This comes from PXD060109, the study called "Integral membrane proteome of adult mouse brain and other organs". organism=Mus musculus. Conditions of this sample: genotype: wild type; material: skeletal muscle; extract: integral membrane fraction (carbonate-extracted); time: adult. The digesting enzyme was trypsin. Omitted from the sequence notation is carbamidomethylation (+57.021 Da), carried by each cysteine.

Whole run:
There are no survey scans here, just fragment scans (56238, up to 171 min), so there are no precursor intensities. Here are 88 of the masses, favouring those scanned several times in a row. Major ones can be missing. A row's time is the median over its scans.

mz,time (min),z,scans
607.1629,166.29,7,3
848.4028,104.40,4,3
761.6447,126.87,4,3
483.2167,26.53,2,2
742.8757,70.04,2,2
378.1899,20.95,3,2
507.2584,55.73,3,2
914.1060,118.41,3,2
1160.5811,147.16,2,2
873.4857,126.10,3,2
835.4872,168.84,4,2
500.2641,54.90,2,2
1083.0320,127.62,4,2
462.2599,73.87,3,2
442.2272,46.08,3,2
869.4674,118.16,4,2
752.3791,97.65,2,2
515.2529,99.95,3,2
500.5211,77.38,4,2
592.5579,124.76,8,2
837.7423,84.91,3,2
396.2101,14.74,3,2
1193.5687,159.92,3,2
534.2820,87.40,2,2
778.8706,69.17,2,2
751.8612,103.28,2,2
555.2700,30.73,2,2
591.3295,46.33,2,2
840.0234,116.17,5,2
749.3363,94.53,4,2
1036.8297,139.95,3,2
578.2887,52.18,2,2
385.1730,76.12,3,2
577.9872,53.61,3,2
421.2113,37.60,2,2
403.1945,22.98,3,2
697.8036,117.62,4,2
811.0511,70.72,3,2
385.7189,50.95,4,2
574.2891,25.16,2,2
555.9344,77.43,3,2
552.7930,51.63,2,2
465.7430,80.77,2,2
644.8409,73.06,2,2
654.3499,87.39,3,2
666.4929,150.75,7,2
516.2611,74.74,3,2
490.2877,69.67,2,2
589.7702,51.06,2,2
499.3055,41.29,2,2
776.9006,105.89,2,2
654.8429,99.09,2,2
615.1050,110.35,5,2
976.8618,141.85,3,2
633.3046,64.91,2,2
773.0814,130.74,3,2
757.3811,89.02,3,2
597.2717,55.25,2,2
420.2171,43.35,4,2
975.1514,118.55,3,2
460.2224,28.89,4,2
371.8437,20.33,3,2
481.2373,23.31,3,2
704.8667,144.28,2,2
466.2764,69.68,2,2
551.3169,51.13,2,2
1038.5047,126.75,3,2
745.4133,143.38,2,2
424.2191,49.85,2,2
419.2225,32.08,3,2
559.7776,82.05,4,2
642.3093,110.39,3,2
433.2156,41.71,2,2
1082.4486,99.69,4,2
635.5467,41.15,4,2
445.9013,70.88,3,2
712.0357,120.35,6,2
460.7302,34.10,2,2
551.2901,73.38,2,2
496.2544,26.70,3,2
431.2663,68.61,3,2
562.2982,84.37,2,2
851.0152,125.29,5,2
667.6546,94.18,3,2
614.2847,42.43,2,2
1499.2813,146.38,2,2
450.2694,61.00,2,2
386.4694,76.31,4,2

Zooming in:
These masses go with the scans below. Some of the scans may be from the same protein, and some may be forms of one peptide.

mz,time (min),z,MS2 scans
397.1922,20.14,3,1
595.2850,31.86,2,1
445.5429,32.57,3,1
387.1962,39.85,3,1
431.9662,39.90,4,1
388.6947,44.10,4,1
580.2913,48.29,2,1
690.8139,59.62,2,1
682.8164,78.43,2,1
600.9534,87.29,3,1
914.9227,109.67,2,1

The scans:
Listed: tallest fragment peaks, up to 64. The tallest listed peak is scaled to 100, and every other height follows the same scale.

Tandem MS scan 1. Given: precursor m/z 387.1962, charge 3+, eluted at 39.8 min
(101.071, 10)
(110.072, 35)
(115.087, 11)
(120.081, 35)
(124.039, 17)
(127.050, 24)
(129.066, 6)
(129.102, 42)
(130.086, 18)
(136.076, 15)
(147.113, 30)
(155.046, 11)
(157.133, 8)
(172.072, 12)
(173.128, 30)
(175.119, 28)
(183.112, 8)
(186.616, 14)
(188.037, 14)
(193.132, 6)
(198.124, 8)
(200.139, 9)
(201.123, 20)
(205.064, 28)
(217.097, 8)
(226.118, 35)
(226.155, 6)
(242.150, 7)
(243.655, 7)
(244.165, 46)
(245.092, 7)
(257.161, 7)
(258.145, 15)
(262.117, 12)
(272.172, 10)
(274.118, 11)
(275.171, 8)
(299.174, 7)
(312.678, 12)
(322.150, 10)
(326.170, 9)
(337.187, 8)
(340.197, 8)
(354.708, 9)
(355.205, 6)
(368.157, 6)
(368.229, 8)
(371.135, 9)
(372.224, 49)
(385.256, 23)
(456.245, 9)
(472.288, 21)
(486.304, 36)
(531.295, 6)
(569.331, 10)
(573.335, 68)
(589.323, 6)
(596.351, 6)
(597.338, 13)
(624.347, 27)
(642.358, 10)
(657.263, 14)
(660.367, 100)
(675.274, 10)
Candidate: [Formyl]-TTHYGSLPQK, probability 45%; else TTHYGS[Formyl]LPQK, probability 15%; else T[Formyl]THYGSLPQK, probability 10%; else TT[Formyl]HYGSLPQK, probability 10%; else other, probability 20%
The peaks do not settle the modification site.
Peak labels for the leading candidate:
* 372.224 = y3
* 129.102 = y1-H2O
* 110.072 = imm H
* 147.113 = y1
* 130.086 = y1-NH3
* 136.076 = imm Y
* 258.145 = y2-NH3
* 657.263 = b6-H2O
* 186.616 = y3^2
* 675.274 = b6
* 101.071 = imm Q
* 456.245 = y8-H2O^2
* 275.171 = y2
* 257.161 = y2-H2O
* 368.157 = b3

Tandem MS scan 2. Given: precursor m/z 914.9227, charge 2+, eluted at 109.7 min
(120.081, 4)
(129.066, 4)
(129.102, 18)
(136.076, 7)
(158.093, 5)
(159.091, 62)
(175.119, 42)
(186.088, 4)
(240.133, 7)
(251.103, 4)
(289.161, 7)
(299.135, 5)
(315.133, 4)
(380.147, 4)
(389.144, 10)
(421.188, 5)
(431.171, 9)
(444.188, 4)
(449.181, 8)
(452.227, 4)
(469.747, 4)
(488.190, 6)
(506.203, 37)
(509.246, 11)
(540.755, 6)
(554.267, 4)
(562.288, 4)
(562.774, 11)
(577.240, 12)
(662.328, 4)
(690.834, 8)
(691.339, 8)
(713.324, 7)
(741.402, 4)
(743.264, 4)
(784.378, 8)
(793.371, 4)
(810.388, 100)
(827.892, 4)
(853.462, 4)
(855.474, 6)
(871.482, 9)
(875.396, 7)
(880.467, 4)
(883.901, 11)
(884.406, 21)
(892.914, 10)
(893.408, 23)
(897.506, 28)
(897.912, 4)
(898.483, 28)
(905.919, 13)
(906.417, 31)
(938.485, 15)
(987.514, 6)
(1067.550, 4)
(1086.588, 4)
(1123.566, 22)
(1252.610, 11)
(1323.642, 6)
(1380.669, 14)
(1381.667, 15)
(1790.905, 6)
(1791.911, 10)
Candidate: [Formyl]-FSWGAEGQKPGFGYGGR, probability 85%; else FS[Formyl]WGAEGQKPGFGYGGR, probability 5%
The peaks do not settle the modification site.
Peak labels for the leading candidate:
* 810.388 = y8
* 159.091 = imm W
* 175.119 = y1
* 506.203 = b4
* 906.417 = prec-NH3^2
* 1123.566 = y11
* 938.485 = y9
* 1381.667 = y14+i
* 1380.669 = y14
* 905.919 = prec-H2O^2
* 577.240 = b5
* 509.246 = y5
* 1252.610 = y12
* 431.171 = b3-H2O
* 691.339 = y14^2+i
* 690.834 = y14^2
* 449.181 = b3
* 136.076 = imm Y
* 289.161 = y3
* 1323.642 = y13
* 488.190 = b4-H2O
* 421.188 = a3
* 158.093 = y1-NH3
* 452.227 = y4
* 444.188 = internal WGAE
* 469.747 = y9^2
* 562.288 = y11^2
* 662.328 = y13^2
* 129.066 = internal GA
* 120.081 = imm F
* 793.371 = y8-NH3
* 186.088 = internal GQ

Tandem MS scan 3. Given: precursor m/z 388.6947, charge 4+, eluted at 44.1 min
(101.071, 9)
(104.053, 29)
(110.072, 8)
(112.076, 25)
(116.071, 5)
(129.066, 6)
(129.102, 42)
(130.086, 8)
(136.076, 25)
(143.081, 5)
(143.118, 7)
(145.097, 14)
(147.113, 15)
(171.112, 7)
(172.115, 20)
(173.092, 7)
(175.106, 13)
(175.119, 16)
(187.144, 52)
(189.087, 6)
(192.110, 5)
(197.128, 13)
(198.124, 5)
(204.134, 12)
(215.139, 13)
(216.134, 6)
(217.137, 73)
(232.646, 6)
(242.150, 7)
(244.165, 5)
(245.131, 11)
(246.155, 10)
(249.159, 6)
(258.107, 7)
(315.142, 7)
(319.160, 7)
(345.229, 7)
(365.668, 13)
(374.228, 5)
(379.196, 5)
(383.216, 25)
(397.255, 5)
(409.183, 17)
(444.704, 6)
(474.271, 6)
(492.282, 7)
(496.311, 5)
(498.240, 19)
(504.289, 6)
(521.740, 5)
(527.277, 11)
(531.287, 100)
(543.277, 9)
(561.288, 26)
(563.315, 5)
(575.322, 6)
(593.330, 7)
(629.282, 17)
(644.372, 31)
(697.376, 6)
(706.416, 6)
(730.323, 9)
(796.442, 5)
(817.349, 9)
Candidate: SKYLATASTMDHAR, probability 99%
Peak labels:
* 104.053 = imm M
* 136.076 = imm Y
* 383.216 = y3
* 498.240 = y4
* 629.282 = y5
* 409.183 = y7^2
* 175.119 = y1
* 365.668 = y6^2
* 246.155 = y2
* 730.323 = y6
* 817.349 = y7
* 110.072 = imm H
* 492.282 = b4
* 315.142 = y5^2
* 474.271 = b4-H2O
* 444.704 = y8^2
* 216.134 = b2
* 192.110 = y3^2
* 521.740 = y10-H2O^2
* 379.196 = b3
* 563.315 = b5
* 198.124 = b2-H2O

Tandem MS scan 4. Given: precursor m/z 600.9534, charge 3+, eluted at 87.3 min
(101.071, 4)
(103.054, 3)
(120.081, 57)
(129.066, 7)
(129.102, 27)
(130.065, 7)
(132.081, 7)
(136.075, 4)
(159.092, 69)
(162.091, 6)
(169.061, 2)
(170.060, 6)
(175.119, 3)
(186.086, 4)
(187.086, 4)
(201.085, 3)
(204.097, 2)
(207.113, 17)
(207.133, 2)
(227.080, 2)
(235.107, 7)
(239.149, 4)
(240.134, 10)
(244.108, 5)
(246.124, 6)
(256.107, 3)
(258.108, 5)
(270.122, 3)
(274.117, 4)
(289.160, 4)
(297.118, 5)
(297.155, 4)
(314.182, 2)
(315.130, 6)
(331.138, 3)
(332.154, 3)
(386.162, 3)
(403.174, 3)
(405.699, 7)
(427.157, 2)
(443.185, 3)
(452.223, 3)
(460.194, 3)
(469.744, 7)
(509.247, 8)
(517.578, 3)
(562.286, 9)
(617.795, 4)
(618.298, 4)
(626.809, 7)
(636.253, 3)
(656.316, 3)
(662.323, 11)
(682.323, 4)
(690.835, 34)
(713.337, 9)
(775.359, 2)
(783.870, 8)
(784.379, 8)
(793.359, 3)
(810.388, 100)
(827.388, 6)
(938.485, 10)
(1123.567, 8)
Compared with scan 2, the neutral mass is about 27.99 Da lighter. The peaks in common include that scan's y5, y8, y9, y9^2, y11, y11^2, y13^2 and y14^2.
Candidate: FSWGAEGQKPGFGYGGR, probability 99%
Peak labels:
* 810.388 = y8
* 159.092 = imm W
* 120.081 = imm F
* 690.835 = y14^2
* 207.113 = a2
* 662.323 = y13^2
* 938.485 = y9
* 713.337 = y7
* 562.286 = y11^2
* 509.247 = y5
* 1123.567 = y11
* 783.870 = y15^2
* 626.809 = y12^2
* 129.066 = internal GA
* 235.107 = b2
* 405.699 = y8^2
* 469.744 = y9^2
* 827.388 = y16^2
* 246.124 = internal SW-CO
* 315.130 = internal EGQ
* 244.108 = internal WG
* 258.108 = internal GAE
* 297.118 = internal EGQ-H2O
* 618.298 = y12-NH3^2
* 186.086 = internal GQ
* 101.071 = imm Q
* 274.117 = internal SW
* 682.323 = y14-NH3^2
* 617.795 = y12-H2O^2
* 289.160 = y3
* 136.075 = imm Y
* 656.316 = y6
* 201.085 = internal AE
* 793.359 = y8-NH3
* 403.174 = b3-H2O
* 175.119 = y1
* 460.194 = b4-H2O
* 452.223 = y4
* 256.107 = internal SW-H2O
* 331.138 = internal SWG
* 314.182 = internal GQK
* 775.359 = y15-NH3^2

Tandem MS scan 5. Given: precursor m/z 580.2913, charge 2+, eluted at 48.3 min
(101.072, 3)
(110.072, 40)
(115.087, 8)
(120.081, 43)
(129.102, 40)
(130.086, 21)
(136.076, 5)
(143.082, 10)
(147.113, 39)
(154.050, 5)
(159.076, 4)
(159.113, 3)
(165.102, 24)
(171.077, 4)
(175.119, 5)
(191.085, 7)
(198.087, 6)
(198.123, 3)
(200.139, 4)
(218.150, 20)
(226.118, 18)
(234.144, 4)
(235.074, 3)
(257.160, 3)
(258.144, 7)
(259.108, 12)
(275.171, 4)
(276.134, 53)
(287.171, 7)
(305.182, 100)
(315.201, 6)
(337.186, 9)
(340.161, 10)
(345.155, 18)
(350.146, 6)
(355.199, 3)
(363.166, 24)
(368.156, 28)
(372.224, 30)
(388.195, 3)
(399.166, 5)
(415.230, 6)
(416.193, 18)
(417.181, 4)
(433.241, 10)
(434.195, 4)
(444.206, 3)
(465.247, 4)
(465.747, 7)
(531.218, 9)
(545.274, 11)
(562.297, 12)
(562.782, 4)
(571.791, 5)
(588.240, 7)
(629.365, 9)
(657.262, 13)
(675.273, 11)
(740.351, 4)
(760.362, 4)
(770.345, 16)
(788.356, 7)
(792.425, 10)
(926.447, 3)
Candidate: [Formyl]-TTHYGSLPQK, probability 60%; else TT[Formyl]HYGSLPQK, probability 15%; else T[Formyl]THYGSLPQK, probability 15%
The peaks do not settle the modification site.
Peak labels for the leading candidate:
* 110.072 = imm H
* 129.102 = y1-H2O
* 147.113 = y1
* 372.224 = y3
* 368.156 = b3
* 130.086 = y1-NH3
* 770.345 = b7-H2O
* 657.262 = b6-H2O
* 675.273 = b6
* 340.161 = a3
* 792.425 = y7
* 629.365 = y6
* 531.218 = b4
* 588.240 = b5
* 258.144 = y2-NH3
* 788.356 = b7
* 350.146 = b3-H2O
* 136.076 = imm Y
* 465.247 = y8^2
* 275.171 = y2
* 760.362 = a7
* 257.160 = y2-H2O
* 101.072 = imm Q
* 355.199 = y3-NH3

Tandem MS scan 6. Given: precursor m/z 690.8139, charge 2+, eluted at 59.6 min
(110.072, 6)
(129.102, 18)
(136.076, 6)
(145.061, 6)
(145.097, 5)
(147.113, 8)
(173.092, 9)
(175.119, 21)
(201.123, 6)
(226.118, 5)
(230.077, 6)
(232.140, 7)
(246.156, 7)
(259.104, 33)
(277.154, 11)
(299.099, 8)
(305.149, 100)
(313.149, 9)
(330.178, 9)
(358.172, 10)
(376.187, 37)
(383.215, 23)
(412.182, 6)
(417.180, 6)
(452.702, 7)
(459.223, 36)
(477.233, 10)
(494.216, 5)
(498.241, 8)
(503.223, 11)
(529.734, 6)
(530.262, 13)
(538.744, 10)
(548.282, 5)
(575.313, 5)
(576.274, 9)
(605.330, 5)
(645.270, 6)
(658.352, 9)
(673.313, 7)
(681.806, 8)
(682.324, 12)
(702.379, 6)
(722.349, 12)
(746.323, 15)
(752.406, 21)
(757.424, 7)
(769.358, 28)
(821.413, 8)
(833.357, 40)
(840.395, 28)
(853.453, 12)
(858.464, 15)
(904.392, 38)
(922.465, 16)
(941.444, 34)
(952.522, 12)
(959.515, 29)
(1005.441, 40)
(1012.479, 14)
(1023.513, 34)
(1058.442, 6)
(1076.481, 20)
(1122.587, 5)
Against scan 3, the neutral mass is about 171.14 Da lighter. Recurring here: that scan's y1, y2, y3 and y4.
Candidate: [Formyl]-YLATASTM[Oxidation]DHAR, probability 90%
Peak labels:
* 305.149 = b2
* 833.357 = y7
* 1005.441 = y9
* 904.392 = y8
* 376.187 = b3
* 459.223 = b4-H2O
* 941.444 = y9-CH4SO
* 769.358 = y7-CH4SO
* 840.395 = y8-CH4SO
* 383.215 = y3
* 175.119 = y1
* 1076.481 = y10
* 746.323 = y6
* 1012.479 = y10-CH4SO
* 530.262 = b5-H2O
* 682.324 = y6-CH4SO
* 277.154 = a2
* 503.223 = y9^2
* 477.233 = b4
* 538.744 = y10^2
* 358.172 = b3-H2O
* 173.092 = internal AT
* 681.806 = prec-H2O^2
* 498.241 = y4
* 452.702 = y8^2
* 246.156 = y2
* 417.180 = y7^2
* 529.734 = y10-H2O^2
* 136.076 = imm Y
* 645.270 = y5
* 110.072 = imm H
* 145.097 = internal AT-CO
* 494.216 = y9-H2O^2

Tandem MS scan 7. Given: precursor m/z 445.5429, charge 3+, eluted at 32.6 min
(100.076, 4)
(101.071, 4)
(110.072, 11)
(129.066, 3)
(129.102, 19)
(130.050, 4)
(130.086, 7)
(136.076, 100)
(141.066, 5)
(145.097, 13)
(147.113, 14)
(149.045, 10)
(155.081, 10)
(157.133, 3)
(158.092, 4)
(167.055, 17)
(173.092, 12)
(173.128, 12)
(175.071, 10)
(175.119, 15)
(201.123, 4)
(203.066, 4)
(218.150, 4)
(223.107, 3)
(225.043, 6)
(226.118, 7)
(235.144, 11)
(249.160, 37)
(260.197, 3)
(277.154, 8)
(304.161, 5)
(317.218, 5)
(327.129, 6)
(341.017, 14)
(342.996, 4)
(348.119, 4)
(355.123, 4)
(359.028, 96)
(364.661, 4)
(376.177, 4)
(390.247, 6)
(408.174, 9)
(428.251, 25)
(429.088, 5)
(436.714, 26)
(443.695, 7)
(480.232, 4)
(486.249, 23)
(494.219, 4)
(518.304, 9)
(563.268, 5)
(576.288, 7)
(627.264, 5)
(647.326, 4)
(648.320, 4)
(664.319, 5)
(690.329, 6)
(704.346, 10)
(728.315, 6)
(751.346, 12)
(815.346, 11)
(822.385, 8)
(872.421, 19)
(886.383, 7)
Candidate: YLATASTM[Oxidation]D[Dehydrated]HAR, probability 70%; else other, probability 30%
Peak labels:
* 136.076 = imm Y
* 249.160 = a2
* 175.119 = y1
* 751.346 = y7-CH4SO
* 110.072 = imm H
* 815.346 = y7
* 408.174 = y7^2
* 822.385 = y8-CH4SO
* 277.154 = b2
* 886.383 = y8
* 443.695 = y8^2
* 728.315 = y6
* 664.319 = y6-CH4SO
* 563.268 = y5-CH4SO
* 627.264 = y5
* 494.219 = y9^2
* 364.661 = y6^2
* 480.232 = y4
* 376.177 = y7-CH4SO^2
* 158.092 = y1-NH3

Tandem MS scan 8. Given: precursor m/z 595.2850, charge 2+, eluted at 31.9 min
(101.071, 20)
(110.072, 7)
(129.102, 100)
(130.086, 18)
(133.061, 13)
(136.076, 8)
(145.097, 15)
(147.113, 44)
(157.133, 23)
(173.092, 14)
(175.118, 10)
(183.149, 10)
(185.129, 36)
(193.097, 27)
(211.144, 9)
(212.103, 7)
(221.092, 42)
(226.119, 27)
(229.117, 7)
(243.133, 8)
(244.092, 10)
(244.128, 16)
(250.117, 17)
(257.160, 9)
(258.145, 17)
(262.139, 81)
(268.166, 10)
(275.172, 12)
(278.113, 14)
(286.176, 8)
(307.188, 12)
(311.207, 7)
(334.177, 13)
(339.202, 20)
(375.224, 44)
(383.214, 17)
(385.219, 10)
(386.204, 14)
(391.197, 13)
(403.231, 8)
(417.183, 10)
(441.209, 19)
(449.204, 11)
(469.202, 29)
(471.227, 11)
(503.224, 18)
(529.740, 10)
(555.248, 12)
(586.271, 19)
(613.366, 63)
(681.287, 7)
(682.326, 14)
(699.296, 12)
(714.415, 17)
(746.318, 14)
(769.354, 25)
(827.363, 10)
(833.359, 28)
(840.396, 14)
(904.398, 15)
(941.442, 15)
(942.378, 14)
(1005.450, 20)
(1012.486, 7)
Relative to scan 6, the neutral mass is about 191.06 Da lighter. The peaks in common include that scan's y1, y3, y6, y7, y7^2, y8, y9 and y9^2. Shifted by that mass: scan 6's b3 to 185.129 (b2 here), b4 to 286.176 (b3 here).
Candidate: LATASTM[Oxidation]DHAR, probability 99%
Peak labels:
* 185.129 = b2
* 833.359 = y7
* 226.119 = internal ATA-H2O
* 769.354 = y7-CH4SO
* 157.133 = a2
* 1005.450 = y9
* 339.202 = b4-H2O
* 586.271 = prec-H2O^2
* 503.224 = y9^2
* 383.214 = y3
* 244.128 = internal ATA
* 904.398 = y8
* 941.442 = y9-CH4SO
* 840.396 = y8-CH4SO
* 682.326 = y6-CH4SO
* 746.318 = y6
* 471.227 = y9-CH4SO^2
* 175.118 = y1
* 417.183 = y7^2
* 529.740 = y10-H2O^2
* 268.166 = b3-H2O
* 286.176 = b3
* 1012.486 = y10-CH4SO
* 110.072 = imm H

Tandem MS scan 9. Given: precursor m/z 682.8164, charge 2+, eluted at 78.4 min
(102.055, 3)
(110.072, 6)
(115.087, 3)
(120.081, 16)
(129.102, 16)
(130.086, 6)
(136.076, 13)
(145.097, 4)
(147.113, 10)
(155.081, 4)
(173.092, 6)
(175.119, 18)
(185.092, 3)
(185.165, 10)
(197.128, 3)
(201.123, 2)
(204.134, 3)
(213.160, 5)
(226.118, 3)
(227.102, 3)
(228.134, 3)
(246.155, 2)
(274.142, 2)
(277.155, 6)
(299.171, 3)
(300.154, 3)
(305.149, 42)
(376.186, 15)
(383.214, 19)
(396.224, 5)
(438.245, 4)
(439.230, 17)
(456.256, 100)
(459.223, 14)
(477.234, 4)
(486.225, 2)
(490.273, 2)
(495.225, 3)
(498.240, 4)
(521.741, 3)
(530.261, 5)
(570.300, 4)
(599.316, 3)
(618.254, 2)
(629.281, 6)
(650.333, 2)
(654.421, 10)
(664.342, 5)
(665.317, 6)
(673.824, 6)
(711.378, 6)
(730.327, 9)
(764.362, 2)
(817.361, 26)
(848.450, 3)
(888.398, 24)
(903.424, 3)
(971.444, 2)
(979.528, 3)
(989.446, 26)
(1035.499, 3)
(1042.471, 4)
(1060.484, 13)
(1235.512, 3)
Relative to scan 6, the neutral mass is about 15.99 Da lighter. Shared peaks include that scan's b2, b3, b4, y1, y2, y3 and y4. Shifted by that mass: scan 6's y5 to 629.281, y6 to 730.327, y7 to 817.361, y8 to 888.398, y9 to 989.446.
Candidate: [Formyl]-YLATASTMDHAR, probability 85%; else other, probability 15%
Peak labels:
* 305.149 = b2
* 989.446 = y9
* 817.361 = y7
* 888.398 = y8
* 383.214 = y3
* 175.119 = y1
* 376.186 = b3
* 459.223 = b4-H2O
* 136.076 = imm Y
* 1060.484 = y10
* 730.327 = y6
* 629.281 = y5
* 110.072 = imm H
* 173.092 = internal AT
* 277.155 = a2
* 530.261 = b5-H2O
* 477.234 = b4
* 498.240 = y4
* 1042.471 = y10-H2O
* 145.097 = internal AT-CO
* 155.081 = internal AT-H2O
* 495.225 = y9^2
* 521.741 = y10-H2O^2
* 486.225 = y9-H2O^2
* 246.155 = y2
* 971.444 = y9-H2O

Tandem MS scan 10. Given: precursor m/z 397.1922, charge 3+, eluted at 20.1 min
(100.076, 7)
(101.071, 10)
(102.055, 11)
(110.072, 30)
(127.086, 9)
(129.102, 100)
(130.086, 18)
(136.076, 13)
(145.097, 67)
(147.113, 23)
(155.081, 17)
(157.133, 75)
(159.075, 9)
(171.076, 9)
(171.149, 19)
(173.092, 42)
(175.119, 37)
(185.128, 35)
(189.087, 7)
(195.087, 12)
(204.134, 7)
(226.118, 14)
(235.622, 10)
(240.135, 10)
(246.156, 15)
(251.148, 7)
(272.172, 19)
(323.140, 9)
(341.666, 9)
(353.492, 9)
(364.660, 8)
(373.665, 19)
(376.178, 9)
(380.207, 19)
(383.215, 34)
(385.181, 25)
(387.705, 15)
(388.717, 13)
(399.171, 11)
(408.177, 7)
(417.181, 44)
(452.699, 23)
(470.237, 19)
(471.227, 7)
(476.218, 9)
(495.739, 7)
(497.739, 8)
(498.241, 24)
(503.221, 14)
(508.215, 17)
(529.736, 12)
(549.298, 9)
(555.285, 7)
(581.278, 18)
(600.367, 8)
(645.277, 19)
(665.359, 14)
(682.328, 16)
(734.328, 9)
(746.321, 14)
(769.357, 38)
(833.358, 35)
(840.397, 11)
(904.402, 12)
Same neutral mass as scan 8, in a different charge state, but 12 min earlier. The peaks in common include scan 8's b2, y1, y3, y6, y7, y7^2, y8 and y9^2.
Candidate: LATASTM[Oxidation]DHAR, probability 99%
Peak labels:
* 157.133 = a2
* 417.181 = y7^2
* 769.357 = y7-CH4SO
* 175.119 = y1
* 833.358 = y7
* 185.128 = b2
* 383.215 = y3
* 110.072 = imm H
* 385.181 = y7-CH4SO^2
* 498.241 = y4
* 452.699 = y8^2
* 645.277 = y5
* 373.665 = y6^2
* 581.278 = y5-CH4SO
* 682.328 = y6-CH4SO
* 246.156 = y2
* 746.321 = y6
* 503.221 = y9^2
* 904.402 = y8
* 529.736 = y10-H2O^2
* 840.397 = y8-CH4SO
* 341.666 = y6-CH4SO^2
* 323.140 = y5^2
* 364.660 = y6-H2O^2
* 471.227 = y9-CH4SO^2
* 408.177 = y7-H2O^2

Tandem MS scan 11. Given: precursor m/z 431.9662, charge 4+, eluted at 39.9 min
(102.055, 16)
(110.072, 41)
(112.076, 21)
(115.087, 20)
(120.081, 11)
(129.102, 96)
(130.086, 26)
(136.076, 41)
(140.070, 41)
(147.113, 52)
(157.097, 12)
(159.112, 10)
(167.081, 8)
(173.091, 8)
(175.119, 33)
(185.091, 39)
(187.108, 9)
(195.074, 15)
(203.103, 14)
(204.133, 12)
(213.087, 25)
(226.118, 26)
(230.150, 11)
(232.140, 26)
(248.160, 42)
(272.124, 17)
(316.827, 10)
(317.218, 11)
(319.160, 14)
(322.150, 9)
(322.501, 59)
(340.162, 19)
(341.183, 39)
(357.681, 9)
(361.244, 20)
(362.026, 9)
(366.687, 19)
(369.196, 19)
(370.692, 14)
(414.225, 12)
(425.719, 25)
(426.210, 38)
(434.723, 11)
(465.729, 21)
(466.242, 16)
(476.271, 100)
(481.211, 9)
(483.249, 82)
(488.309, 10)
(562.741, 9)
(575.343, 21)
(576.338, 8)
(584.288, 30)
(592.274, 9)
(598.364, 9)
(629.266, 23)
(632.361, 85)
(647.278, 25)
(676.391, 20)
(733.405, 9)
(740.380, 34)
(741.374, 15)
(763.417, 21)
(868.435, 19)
Candidate: TTHYGSLPQK[Formyl]SQHGR, probability 85%; else other, probability 15%
Peak labels:
* 483.249 = y8^2
* 322.501 = y8^3
* 136.076 = imm Y
* 110.072 = imm H
* 185.091 = b2-H2O
* 426.210 = y7-NH3^2
* 740.380 = y6
* 175.119 = y1
* 584.288 = y5
* 232.140 = y2
* 647.278 = b6
* 425.719 = y7-H2O^2
* 629.266 = b6-H2O
* 369.196 = y3
* 868.435 = y7
* 340.162 = b3
* 370.692 = y6^2
* 203.103 = b2
* 434.723 = y7^2
* 322.150 = b3-H2O

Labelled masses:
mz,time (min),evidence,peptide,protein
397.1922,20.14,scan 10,LATASTM[Oxidation]DHAR,Mbp (or a close relative)
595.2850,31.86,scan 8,LATASTM[Oxidation]DHAR,Mbp (or a close relative)
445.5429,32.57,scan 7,YLATASTM[Oxidation]D[Dehydrated]HAR (uncertain),"Mbp (or a close relative), if the peptide is right"
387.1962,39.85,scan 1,[Formyl]-TTHYGSLPQK (site uncertain),Mbp (or a close relative)
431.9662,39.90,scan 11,TTHYGSLPQK[Formyl]SQHGR,Mbp (or a close relative)
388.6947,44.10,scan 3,SKYLATASTMDHAR,Mbp (or a close relative)
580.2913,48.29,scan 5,[Formyl]-TTHYGSLPQK (site uncertain),Mbp (or a close relative)
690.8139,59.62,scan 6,[Formyl]-YLATASTM[Oxidation]DHAR,Mbp (or a close relative)
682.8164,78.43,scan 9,[Formyl]-YLATASTMDHAR,Mbp (or a close relative)
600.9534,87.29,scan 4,FSWGAEGQKPGFGYGGR,Mbp (or a close relative)
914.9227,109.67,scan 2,[Formyl]-FSWGAEGQKPGFGYGGR (site uncertain),Mbp (or a close relative)

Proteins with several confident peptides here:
- Scans 1, 2, 3, 4, 5, 6, 8, 9, 10 and 11: 6 peptides of Isoform 4 of Myelin basic protein (Mbp, P04370-4). These scans cover residues 11-24, 89-103 and 138-154 of its 195 residues. Each could also come from a close relative. Scan 7 may belong here too.